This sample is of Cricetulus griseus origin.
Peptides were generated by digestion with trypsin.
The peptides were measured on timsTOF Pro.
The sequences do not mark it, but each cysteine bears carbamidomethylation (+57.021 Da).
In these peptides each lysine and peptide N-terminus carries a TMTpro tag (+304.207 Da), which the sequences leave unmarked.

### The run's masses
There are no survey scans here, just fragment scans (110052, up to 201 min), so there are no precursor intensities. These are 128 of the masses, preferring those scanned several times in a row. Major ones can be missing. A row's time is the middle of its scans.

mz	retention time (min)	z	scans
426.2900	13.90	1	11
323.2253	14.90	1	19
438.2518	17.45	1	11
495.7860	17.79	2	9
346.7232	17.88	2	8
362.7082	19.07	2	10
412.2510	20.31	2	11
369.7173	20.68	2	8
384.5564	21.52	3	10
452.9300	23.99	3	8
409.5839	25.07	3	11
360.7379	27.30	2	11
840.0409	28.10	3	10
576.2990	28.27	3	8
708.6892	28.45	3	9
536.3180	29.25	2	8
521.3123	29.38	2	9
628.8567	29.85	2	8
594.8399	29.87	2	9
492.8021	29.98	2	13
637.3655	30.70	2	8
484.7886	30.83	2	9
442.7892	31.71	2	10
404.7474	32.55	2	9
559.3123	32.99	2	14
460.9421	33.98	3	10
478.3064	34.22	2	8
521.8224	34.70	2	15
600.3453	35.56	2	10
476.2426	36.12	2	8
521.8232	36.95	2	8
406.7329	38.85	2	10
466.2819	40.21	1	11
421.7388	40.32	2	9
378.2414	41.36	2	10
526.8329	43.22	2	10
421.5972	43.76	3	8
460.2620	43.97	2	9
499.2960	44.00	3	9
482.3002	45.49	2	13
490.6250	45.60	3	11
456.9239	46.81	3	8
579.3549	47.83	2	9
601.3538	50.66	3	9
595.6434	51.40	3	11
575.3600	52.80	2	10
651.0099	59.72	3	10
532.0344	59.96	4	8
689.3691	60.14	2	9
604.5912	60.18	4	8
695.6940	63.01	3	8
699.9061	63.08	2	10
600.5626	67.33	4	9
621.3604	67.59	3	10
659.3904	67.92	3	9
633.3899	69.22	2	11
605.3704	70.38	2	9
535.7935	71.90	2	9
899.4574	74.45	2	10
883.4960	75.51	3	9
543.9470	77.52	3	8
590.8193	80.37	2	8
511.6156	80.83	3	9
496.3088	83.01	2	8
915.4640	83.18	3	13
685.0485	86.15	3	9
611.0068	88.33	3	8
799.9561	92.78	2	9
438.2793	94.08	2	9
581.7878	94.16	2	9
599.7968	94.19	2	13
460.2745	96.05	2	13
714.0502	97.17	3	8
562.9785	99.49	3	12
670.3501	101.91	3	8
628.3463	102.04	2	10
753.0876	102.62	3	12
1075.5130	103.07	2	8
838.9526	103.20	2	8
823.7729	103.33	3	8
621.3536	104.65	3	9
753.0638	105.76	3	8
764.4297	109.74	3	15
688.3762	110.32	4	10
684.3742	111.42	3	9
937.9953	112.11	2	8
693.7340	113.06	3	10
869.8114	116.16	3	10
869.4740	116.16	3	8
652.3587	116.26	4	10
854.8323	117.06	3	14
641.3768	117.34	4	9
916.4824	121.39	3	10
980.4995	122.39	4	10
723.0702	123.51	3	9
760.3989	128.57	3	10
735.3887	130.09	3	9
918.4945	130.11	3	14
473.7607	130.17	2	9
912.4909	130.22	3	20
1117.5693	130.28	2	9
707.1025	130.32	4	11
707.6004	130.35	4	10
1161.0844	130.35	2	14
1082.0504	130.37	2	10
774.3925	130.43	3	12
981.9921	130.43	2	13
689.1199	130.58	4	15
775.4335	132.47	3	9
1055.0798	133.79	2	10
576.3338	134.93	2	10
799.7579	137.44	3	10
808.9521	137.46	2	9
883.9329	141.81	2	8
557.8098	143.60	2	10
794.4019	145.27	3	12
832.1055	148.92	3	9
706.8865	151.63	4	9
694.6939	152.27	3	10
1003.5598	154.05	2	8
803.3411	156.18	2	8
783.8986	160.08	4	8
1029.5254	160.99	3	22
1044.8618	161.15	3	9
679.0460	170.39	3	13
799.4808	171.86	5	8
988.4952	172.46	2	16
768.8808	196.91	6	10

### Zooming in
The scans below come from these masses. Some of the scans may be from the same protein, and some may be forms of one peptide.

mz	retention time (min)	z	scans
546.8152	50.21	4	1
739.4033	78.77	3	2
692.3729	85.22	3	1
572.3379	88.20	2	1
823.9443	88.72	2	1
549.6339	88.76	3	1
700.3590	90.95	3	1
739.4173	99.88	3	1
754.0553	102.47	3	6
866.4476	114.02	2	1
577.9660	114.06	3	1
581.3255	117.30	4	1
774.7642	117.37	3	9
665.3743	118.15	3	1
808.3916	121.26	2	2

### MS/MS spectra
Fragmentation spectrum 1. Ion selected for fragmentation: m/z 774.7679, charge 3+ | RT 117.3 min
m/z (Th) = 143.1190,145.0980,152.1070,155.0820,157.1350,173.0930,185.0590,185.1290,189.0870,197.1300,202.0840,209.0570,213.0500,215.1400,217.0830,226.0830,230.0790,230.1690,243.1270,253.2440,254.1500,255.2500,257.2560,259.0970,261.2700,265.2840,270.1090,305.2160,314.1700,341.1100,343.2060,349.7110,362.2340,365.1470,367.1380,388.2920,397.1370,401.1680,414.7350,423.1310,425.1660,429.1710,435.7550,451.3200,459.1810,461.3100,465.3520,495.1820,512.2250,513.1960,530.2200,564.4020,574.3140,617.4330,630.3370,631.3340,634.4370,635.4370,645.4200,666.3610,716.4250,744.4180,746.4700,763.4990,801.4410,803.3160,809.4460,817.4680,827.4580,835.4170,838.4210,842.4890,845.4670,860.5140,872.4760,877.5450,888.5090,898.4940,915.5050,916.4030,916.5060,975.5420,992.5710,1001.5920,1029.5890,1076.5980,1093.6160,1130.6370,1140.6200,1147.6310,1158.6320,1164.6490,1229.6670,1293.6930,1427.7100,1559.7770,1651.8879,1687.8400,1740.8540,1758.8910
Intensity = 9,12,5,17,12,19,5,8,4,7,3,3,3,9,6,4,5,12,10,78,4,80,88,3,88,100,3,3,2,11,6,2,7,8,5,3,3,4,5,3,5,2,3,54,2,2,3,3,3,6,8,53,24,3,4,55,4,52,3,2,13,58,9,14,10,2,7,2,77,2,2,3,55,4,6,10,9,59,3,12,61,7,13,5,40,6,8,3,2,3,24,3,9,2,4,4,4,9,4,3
Shortlist:
1) GPDGLTALEATDNQAIK (prob. 0.99)
Matched peaks:
ion	m/z
int. TA-CO	145.0980
int. TA-H2O	155.0820
int. AL-CO	157.1350
int. TA	173.0930
int. AL	185.1290
int. TD-CO	189.0870
int. LT-H2O	197.1300
int. DN-CO	202.0840
int. LT	215.1400
int. TD	217.0830
int. DN	230.0790
int. PDG	270.1090
intact tag	305.2160
int. ALE	314.1700
b1	362.2340
int. DNQA	429.1710
y1	451.3200
int. TDNQ	459.1810
y2	564.4020
b3	574.3140
y3-H2O	617.4330
b4	631.3340
y3	635.4370
a5	716.4250
b5	744.4180
y4-NH3	746.4700
y4	763.4990
a6	817.4680
b6-H2O	827.4580
b6	845.4670
y5-NH3	860.5140
y5	877.5450
a7	888.5090
b7-H2O	898.4940
b7	916.5060
y6-NH3	975.5420
y6	992.5710
a8	1001.5920
b8	1029.5890
y7-NH3	1076.5980
y7	1093.6160
a9	1130.6370
b9-H2O	1140.6200
y8-NH3	1147.6310
b9	1158.6320
y8	1164.6490
b10	1229.6670
y9	1293.6930
b13	1559.7770
b14	1687.8400
b15-H2O	1740.8540
b15	1758.8910

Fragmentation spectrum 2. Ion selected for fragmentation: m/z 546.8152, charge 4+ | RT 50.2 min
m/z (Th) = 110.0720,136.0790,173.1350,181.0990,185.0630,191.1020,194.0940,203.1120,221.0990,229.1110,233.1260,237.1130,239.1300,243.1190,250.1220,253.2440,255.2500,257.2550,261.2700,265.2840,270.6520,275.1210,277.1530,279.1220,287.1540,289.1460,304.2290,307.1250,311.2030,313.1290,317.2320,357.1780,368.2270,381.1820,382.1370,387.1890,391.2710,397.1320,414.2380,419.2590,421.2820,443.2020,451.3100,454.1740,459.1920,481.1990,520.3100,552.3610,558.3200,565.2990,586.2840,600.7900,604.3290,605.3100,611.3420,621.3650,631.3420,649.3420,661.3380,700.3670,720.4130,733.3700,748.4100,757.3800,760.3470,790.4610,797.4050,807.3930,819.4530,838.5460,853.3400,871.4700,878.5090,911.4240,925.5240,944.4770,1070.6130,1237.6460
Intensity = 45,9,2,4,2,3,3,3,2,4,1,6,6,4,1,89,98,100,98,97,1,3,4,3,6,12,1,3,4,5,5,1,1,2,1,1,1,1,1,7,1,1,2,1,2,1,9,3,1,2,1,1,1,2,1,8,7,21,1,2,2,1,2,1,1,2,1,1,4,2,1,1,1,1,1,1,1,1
Shortlist:
1) NETVAHEDKTK (prob. 0.90)
Matched peaks:
ion	m/z
H immonium	110.0720
b1	419.2590
y1	451.3100
a2	520.3100
y2	552.3610
b8^2	600.7900
b3-H2O	631.3420
b3	649.3420
a4	720.4130
b4	748.4100
b5	819.4530

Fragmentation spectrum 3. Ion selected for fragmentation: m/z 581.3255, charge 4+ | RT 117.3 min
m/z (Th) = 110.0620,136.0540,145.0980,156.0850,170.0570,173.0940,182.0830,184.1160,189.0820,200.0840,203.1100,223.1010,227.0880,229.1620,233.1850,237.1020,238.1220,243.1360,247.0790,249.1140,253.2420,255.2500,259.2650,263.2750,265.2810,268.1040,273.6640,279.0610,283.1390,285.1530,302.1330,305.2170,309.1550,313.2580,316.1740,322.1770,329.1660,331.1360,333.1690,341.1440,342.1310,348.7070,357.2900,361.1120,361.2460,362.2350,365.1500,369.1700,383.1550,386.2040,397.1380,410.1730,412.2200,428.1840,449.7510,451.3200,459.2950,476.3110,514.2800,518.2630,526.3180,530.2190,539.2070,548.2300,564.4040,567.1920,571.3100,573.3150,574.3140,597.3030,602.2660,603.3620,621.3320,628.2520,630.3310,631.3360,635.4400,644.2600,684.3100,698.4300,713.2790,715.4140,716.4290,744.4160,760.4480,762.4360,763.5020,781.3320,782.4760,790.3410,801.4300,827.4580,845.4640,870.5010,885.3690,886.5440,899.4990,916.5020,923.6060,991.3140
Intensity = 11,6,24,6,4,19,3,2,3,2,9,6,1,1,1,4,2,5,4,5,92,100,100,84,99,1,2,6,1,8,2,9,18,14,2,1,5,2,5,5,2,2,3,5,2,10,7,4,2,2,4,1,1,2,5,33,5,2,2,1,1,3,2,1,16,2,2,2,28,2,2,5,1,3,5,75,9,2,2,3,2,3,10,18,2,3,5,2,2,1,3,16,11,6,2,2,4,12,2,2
The same neutral mass as scan 1, at another charge and at about the same time. Recurring here: scan 1's b4, b5, b6, b7, y1, y2, y3 and y4.
Shortlist:
1) GPDGLTALEATDNQAIK (prob. 0.99)
Matched peaks:
ion	m/z
int. EAT	302.1330
b1	362.2350
y1	451.3200
y2	564.4040
b3	574.3140
b4	631.3360
y3	635.4400
a5	716.4290
b5	744.4160
y4	763.5020
b6-H2O	827.4580
b6	845.4640
b7	916.5020

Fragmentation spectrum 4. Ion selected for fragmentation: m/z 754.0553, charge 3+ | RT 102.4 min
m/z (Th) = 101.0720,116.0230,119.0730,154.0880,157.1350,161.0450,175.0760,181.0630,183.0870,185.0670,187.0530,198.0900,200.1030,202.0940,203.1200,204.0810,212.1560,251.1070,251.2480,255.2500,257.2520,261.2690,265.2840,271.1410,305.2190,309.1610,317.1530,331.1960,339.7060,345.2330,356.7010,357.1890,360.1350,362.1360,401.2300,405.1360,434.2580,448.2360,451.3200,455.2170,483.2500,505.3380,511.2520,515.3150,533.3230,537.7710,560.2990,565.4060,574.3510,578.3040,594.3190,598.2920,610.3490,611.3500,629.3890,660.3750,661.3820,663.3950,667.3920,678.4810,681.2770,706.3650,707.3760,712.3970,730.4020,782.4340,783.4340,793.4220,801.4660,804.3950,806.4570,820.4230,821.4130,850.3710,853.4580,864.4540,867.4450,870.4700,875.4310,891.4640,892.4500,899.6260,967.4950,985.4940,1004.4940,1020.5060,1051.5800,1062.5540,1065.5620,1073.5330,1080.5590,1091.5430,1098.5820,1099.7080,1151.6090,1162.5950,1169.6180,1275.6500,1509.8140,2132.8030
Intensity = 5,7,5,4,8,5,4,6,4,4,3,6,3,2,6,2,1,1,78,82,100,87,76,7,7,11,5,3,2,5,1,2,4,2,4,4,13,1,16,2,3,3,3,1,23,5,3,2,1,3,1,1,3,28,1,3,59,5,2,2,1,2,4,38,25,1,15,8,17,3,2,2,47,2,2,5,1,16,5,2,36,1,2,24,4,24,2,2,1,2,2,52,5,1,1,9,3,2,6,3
Shortlist:
1) EVQCAQAAIDSATCK (prob. 0.99)
Matched peaks:
ion	m/z
Q immonium	101.0720
int. AQA	271.1410
y3^2	356.7010
int. QCA	360.1350
b1	434.2580
y1	451.3200
a2	505.3380
b2-H2O	515.3150
b2	533.3230
y2-NH3	594.3190
y2	611.3500
b3	661.3820
y3	712.3970
y4	783.4340
a4	793.4220
b4-NH3	804.3950
b4	821.4130
a5	864.4540
y5	870.4700
b5-NH3	875.4310
b5	892.4500
y6-H2O	967.4950
y6	985.4940
b6	1020.5060
b7-H2O	1073.5330
y7-H2O	1080.5590
b7	1091.5430
y7	1098.5820
y8-H2O	1151.6090
b8	1162.5950
y8	1169.6180
b9	1275.6500

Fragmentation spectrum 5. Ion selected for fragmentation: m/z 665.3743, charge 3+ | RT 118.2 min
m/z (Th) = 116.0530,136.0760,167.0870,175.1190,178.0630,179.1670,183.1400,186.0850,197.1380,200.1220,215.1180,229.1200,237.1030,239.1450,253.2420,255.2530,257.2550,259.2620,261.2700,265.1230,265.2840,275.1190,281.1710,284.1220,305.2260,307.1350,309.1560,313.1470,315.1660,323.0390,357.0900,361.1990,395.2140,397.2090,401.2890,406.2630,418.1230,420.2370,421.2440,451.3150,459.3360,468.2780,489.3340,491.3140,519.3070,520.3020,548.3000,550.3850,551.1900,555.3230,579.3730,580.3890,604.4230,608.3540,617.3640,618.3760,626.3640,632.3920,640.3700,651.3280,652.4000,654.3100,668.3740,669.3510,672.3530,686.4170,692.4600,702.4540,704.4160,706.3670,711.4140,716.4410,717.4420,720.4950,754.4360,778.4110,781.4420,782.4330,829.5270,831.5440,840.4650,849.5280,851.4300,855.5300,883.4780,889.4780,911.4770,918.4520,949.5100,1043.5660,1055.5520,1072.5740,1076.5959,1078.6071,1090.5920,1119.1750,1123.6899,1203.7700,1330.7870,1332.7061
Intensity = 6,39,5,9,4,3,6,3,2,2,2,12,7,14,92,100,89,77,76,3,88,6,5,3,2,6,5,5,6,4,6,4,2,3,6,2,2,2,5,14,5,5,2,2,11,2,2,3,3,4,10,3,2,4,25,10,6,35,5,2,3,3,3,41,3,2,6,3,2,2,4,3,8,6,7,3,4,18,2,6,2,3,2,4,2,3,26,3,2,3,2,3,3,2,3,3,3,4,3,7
Shortlist:
1) YSNLEVEYLQK (prob. 0.99)
Matched peaks:
ion	m/z
Y immonium	136.0760
y1	451.3150
b1	468.2780
y2	579.3730
b3	669.3510
y3	692.4600
a4	754.4360
b4	782.4330
y4	855.5300
a5	883.4780
b5	911.4770

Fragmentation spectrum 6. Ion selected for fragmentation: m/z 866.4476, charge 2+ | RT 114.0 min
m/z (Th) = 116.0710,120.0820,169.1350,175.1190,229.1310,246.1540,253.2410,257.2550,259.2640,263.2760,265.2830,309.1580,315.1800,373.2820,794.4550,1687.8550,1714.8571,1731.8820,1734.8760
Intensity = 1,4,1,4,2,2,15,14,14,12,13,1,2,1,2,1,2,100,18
Shortlist:
1) AQEETITFFDAR (prob. 0.60)
Matched peaks:
ion	m/z
F immonium	120.0820
y1	175.1190
y2-NH3	229.1310
y2	246.1540
parent	1731.8820

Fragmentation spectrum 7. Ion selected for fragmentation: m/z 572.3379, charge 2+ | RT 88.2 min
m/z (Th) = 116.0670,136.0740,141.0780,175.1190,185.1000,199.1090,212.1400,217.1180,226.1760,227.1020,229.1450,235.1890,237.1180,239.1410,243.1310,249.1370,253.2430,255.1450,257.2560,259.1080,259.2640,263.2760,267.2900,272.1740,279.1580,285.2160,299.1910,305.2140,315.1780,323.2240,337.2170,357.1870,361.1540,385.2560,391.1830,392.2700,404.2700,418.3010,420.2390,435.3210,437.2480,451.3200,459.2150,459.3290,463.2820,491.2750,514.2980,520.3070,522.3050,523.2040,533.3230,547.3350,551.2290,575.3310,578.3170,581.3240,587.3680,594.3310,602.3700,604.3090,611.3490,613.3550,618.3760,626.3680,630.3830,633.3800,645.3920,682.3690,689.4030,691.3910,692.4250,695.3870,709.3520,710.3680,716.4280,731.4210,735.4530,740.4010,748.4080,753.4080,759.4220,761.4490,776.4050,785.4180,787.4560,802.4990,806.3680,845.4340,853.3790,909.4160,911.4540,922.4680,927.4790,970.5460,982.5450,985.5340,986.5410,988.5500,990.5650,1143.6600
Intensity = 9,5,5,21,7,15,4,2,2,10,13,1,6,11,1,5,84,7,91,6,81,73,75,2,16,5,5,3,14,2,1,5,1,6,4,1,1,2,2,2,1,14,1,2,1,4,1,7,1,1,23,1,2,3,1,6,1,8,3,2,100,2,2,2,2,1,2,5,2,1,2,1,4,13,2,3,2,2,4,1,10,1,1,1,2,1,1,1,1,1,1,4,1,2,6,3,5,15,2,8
Shortlist:
1) LDPELPR (prob. 0.95)
Matched peaks:
ion	m/z
y1	175.1190
y4-NH3^2	249.1370
y2-NH3	255.1450
y2	272.1740
intact tag	305.2140
y3	385.2560
b1	418.3010
y4	514.2980
b2	533.3230
y5-NH3	594.3310
y5	611.3490
b3	630.3830
y6-NH3	709.3520
a4	731.4210
b4	759.4220

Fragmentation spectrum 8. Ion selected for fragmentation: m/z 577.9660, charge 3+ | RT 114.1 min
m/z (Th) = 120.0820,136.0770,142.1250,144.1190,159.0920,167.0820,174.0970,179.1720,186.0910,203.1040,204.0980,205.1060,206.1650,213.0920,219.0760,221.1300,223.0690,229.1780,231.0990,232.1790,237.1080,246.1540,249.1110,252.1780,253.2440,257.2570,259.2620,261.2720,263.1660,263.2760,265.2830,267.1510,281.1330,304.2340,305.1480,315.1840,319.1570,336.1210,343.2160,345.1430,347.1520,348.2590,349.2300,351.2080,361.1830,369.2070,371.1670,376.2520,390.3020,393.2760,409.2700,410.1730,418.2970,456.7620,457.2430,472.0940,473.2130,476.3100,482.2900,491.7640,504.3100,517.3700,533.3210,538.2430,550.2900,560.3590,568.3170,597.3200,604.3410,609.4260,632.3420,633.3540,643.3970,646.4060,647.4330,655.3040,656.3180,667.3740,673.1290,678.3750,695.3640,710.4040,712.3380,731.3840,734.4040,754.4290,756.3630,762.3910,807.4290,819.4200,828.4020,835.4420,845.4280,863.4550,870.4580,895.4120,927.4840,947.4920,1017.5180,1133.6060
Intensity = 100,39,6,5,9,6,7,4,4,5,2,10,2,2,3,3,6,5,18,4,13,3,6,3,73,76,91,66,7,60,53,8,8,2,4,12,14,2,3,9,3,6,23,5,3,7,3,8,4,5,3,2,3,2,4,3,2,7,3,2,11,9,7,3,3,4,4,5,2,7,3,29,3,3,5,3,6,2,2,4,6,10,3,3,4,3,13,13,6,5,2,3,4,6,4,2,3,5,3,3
Shortlist:
1) AQEETITFFDAR (prob. 0.99)
Matched peaks:
ion	m/z
F immonium	120.0820
y2	246.1540
y5-H2O^2	319.1570
a1	348.2590
y3	361.1830
b1	376.2520
int. FFD	410.1730
a2	476.3100
b2	504.3100
b3	633.3540
a4	734.4040
y6	756.3630
b4	762.3910
a5	835.4420
b5-H2O	845.4280
b5	863.4550

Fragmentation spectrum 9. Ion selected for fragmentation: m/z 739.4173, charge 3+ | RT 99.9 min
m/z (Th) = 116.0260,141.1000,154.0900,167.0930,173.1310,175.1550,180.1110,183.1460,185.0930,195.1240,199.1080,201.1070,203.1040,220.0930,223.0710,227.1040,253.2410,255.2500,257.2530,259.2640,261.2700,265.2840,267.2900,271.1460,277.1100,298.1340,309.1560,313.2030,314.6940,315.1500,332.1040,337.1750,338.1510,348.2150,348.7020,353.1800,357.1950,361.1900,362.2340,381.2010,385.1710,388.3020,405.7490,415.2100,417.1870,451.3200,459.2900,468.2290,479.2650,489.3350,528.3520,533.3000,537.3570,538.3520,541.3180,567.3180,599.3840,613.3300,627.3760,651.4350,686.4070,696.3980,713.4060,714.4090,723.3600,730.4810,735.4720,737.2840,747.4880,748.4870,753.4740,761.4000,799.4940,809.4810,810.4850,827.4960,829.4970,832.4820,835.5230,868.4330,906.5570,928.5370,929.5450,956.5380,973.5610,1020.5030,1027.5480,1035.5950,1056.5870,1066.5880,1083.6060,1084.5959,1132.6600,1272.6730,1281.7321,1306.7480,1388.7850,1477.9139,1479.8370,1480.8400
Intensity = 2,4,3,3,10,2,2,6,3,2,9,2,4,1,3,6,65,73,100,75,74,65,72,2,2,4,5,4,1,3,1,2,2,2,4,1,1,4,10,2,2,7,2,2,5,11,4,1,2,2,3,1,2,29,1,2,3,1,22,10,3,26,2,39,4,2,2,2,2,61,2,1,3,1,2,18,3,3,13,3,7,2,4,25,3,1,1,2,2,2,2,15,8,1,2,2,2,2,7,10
Shortlist:
1) GPPASLEQPEASPISK (prob. 0.99)
Matched peaks:
ion	m/z
int. PPAS	353.1800
b1	362.2340
int. PEAS	385.1710
y1	451.3200
b2	459.2900
a3	528.3520
y2	538.3520
a4	599.3840
b4	627.3760
y3	651.4350
b5-H2O	696.3980
b5	714.4090
y4-H2O	730.4810
y4	748.4870
a6	799.4940
b6-H2O	809.4810
b6	827.4960
y5	835.5230
y6	906.5570
a7	928.5370
b7	956.5380
y7	1035.5950
b8-H2O	1066.5880
b8	1084.5959
y8	1132.6600

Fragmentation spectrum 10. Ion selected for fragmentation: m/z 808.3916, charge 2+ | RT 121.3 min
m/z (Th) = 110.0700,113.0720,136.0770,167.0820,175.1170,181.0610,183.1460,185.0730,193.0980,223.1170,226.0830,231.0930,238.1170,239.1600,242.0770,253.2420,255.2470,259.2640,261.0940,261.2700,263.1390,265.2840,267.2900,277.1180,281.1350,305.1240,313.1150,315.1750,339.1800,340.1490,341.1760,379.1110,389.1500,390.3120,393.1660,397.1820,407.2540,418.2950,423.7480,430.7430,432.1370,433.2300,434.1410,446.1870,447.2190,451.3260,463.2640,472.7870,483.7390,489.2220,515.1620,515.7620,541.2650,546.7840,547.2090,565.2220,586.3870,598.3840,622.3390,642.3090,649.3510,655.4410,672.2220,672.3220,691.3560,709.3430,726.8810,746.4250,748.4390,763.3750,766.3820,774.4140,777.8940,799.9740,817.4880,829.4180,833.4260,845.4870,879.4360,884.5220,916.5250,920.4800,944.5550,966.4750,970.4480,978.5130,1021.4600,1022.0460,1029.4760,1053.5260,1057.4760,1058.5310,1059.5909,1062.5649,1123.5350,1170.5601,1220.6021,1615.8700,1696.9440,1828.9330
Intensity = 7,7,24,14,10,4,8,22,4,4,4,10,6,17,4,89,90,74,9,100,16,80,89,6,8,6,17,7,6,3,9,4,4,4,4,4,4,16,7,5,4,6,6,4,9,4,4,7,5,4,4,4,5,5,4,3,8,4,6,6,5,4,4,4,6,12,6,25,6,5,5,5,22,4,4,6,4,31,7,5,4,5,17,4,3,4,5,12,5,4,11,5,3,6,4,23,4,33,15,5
Shortlist:
1) LPACVVDCGTGY (prob. 0.70)
Matched peaks:
ion	m/z
Y immonium	136.0770
y3	340.1490
b1	418.2950
b3	586.3870
y6	672.2220
b4	746.4250
a5	817.4880
b5	845.4870
b6	944.5550
b7	1059.5909

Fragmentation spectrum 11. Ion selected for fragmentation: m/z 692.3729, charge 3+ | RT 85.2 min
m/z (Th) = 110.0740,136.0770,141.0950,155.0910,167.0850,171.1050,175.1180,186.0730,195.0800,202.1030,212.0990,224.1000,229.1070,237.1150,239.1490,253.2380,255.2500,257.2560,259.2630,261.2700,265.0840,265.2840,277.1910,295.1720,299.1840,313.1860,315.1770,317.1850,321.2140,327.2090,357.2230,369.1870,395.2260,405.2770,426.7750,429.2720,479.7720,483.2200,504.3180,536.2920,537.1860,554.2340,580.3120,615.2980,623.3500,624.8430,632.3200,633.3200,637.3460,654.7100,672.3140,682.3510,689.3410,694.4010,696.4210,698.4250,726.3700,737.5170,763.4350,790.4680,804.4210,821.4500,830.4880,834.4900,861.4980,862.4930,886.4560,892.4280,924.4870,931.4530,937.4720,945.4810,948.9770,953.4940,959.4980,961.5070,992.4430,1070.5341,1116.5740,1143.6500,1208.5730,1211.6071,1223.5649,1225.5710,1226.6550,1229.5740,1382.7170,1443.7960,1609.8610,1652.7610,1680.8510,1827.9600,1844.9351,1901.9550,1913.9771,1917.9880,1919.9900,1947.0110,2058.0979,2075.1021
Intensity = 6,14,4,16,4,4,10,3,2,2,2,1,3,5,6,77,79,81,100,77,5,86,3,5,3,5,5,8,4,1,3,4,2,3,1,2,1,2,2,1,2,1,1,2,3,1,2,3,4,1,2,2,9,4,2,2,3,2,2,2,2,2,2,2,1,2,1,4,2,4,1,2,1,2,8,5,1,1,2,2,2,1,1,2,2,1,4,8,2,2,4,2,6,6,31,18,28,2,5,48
Shortlist:
1) KDYEEIGPSICR (prob. 0.90)
Matched peaks:
ion	m/z
Y immonium	136.0770
y1	175.1180
b2^2	426.7750
y5-NH3	615.2980
y5	632.3200
b5^2	637.3460
y6-NH3	672.3140
y6	689.3410
b1	737.5170
y8	931.4530
y10	1223.5649
b7	1443.7960
b9-H2O	1609.8610
parent	2075.1021

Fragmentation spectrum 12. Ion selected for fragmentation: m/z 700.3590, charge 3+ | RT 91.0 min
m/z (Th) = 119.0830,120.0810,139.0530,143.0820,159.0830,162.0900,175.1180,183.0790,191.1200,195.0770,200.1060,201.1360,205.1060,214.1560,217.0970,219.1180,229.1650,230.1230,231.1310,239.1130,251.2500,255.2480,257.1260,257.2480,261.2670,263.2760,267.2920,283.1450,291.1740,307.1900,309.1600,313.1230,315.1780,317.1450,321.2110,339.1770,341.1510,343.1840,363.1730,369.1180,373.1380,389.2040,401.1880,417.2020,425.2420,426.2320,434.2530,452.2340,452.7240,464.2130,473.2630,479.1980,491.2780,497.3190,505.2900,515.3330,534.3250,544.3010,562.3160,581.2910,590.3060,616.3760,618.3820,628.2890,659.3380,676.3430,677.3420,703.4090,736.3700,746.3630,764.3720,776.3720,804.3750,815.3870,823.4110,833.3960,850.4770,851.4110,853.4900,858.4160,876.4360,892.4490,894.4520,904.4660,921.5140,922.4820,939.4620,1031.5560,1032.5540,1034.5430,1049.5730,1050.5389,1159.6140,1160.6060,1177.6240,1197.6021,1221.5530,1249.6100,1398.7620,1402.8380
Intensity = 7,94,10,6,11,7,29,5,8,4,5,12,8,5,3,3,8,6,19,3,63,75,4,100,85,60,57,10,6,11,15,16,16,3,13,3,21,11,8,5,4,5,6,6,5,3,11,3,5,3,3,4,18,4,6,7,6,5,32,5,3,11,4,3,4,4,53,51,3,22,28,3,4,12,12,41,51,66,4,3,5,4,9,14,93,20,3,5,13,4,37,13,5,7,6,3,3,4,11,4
Shortlist:
1) EGADSSAQQAFSTQIVR (prob. 0.99)
Matched peaks:
ion	m/z
F immonium	120.0810
y1	175.1180
int. QQ	257.1260
int. STQ	317.1450
b1	434.2530
int. FSTQ	464.2130
b2-H2O	473.2630
b2	491.2780
y4-H2O	497.3190
y4	515.3330
a3	534.3250
b3-H2O	544.3010
b3	562.3160
y5	616.3760
b4-H2O	659.3380
b4	677.3420
y6	703.4090
b5-H2O	746.3630
b5	764.3720
a6	823.4110
b6-H2O	833.3960
y7	850.4770
b6	851.4110
y8	921.5140
y9-H2O	1031.5560
y9-NH3	1032.5540
y9	1049.5730
y10-H2O	1159.6140
y10-NH3	1160.6060
y10	1177.6240
b10	1249.6100

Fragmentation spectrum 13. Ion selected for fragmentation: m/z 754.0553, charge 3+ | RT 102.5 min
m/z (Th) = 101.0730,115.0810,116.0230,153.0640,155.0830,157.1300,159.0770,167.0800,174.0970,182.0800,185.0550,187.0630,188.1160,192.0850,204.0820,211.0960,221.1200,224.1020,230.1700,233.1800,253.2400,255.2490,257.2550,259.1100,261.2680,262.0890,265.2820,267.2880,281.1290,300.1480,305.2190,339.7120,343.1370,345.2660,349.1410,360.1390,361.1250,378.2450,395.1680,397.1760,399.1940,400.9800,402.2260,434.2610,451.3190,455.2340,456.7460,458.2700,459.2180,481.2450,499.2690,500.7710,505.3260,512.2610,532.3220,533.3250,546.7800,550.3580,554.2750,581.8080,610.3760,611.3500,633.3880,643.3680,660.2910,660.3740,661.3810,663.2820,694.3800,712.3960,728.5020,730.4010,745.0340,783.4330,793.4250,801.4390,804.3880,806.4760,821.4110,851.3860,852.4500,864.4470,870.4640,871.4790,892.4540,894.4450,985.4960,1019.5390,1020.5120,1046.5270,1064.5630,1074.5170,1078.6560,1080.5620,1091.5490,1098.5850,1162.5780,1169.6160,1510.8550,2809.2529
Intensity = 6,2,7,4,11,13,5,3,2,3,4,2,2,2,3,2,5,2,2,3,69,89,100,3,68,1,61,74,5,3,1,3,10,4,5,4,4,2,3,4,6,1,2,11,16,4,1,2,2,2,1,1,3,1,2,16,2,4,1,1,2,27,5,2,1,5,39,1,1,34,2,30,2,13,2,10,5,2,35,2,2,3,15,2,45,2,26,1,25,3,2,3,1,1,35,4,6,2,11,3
Same precursor as scan 4 and at about the same time. The peaks in common include that scan's y1, y2, y3, y4, y5, y6, y7 and y8.
Shortlist:
1) EVQCAQAAIDSATCK (prob. 0.99)
Matched peaks:
ion	m/z
b1	434.2610
y1	451.3190
a2	505.3260
b2	533.3250
y2	611.3500
a3	633.3880
b3-H2O	643.3680
b3	661.3810
y3-H2O	694.3800
y3	712.3960
y4	783.4330
b4-NH3	804.3880
b4	821.4110
y5-H2O	852.4500
y5	870.4640
b5	892.4540
y6	985.4960
b6	1020.5120
b7-NH3	1074.5170
y7-H2O	1080.5620
b7	1091.5490
y7	1098.5850
b8	1162.5780
y8	1169.6160

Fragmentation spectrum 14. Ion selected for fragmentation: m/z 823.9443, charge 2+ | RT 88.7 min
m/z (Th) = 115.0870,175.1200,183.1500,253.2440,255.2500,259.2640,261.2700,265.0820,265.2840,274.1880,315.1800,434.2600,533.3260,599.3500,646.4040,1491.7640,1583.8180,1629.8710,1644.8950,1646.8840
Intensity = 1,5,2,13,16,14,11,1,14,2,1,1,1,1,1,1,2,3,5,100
Shortlist:
1) EVIQNCPIDVR (prob. 0.90)
Matched peaks:
ion	m/z
y1	175.1200
y2	274.1880
b1	434.2600
b2	533.3260
y5	599.3500
b3	646.4040
parent	1646.8840

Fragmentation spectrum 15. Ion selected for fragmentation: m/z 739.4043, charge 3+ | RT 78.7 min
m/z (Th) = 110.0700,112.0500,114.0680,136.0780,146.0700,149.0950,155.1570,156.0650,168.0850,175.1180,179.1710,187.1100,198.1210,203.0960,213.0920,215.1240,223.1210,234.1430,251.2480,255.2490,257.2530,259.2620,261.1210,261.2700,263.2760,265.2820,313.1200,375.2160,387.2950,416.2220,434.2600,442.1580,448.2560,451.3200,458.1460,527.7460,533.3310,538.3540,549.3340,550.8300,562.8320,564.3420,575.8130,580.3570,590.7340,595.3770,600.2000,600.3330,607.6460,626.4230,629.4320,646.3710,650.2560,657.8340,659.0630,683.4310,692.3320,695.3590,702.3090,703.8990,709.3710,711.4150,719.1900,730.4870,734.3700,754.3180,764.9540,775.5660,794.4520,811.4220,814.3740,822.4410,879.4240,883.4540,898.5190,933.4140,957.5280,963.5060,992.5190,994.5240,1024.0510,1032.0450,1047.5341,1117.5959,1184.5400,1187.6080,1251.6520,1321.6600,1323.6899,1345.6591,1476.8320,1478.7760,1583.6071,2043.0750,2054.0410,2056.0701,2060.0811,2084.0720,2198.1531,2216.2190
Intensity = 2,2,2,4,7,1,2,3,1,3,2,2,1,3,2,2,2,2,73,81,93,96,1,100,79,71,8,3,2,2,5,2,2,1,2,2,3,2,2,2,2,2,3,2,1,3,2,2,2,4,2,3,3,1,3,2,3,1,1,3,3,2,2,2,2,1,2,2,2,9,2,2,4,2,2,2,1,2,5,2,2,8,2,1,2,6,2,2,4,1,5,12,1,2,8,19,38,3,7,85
Shortlist:
1) EFNKYDTDGSK (prob. 0.90)
Matched peaks:
ion	m/z
Y immonium	136.0780
b1	434.2600
y1	451.3200
y2	538.3540
b4^2	564.3420
y3	595.3770
b8^2	811.4220
b10^2	883.4540
parent	2216.2190

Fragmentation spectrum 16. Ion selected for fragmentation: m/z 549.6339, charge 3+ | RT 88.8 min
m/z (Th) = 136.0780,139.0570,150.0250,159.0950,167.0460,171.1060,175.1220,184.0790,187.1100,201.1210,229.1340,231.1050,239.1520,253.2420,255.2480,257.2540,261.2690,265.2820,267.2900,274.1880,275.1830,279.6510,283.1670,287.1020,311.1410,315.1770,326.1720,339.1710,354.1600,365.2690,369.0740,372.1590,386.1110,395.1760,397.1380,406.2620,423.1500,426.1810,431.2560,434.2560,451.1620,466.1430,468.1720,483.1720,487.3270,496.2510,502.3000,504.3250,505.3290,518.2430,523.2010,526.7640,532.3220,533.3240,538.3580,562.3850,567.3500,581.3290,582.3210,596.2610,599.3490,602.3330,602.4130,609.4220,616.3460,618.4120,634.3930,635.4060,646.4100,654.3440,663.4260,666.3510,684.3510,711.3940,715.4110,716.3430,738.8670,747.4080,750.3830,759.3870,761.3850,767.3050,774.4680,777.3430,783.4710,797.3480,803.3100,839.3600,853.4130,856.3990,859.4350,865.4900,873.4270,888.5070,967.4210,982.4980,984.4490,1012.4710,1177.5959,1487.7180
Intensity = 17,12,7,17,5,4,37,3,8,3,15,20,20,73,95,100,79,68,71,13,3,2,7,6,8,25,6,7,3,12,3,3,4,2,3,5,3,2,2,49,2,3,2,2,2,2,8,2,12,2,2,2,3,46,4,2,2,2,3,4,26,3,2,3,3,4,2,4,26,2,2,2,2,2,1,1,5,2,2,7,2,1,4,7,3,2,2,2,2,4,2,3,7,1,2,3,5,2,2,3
The same neutral mass as scan 14, in a different charge state and at about the same time. The peaks in common include scan 14's b1, b2, b3, y1, y2 and y5.
Shortlist:
1) EVIQNCPIDVR (prob. 0.99)
Matched peaks:
ion	m/z
y1	175.1220
y2	274.1880
int. PID	326.1720
a1	406.2620
b1	434.2560
y4	502.3000
a2	505.3290
b2	533.3240
y5-H2O	581.3290
y5-NH3	582.3210
y5	599.3490
a3	618.4120
b3	646.4100
y6	759.3870
b4	774.4680
y7-NH3	856.3990
y7	873.4270
b5	888.5070
y8-NH3	984.4490

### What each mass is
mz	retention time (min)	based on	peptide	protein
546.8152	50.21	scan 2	NETVAHEDKTK	Nup133
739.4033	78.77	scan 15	EFNKYDTDGSK	Actr3
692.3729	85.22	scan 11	KDYEEIGPSICR	Actr3
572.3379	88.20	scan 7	LDPELPR	Ahnak2
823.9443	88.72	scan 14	EVIQNCPIDVR	Actr3
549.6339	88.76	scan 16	EVIQNCPIDVR	Actr3
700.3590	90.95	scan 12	EGADSSAQQAFSTQIVR	Ahnak2
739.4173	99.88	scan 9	GPPASLEQPEASPISK	Ahnak2
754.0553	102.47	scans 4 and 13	EVQCAQAAIDSATCK	Ahnak2
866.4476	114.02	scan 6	AQEETITFFDAR (uncertain)	Ahnak2, if the peptide is right
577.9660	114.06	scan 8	AQEETITFFDAR	Ahnak2
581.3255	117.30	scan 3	GPDGLTALEATDNQAIK	Mtpn
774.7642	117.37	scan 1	GPDGLTALEATDNQAIK	Mtpn
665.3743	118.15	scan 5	YSNLEVEYLQK	Nup133
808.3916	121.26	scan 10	LPACVVDCGTGY (uncertain)	Actr3, if the peptide is right

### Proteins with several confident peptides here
- Scans 2 and 5: 2 peptides of Nuclear pore complex protein Nup133 (Nup133, A0A9J7JJ41). These scans cover residues 509-519 and 831-841 of its 1155 residues.
- Scans 4, 7, 8, 9, 12 and 13: 5 peptides of Protein AHNAK2 isoform X2 (Ahnak2, A0A9J7FZR3). These scans cover residues 5853-5867, 5887-5902, 5926-5942, 6115-6121 and 6158-6169 of its 6223 residues. Scan 6 may belong here too.
- Scans 11, 14, 15 and 16: 3 peptides of Actin-related protein 3 (Actr3, G3GZE6). These scans cover residues 241-251, 302-312 and 398-409 of its 418 residues. Scan 10 may belong here too.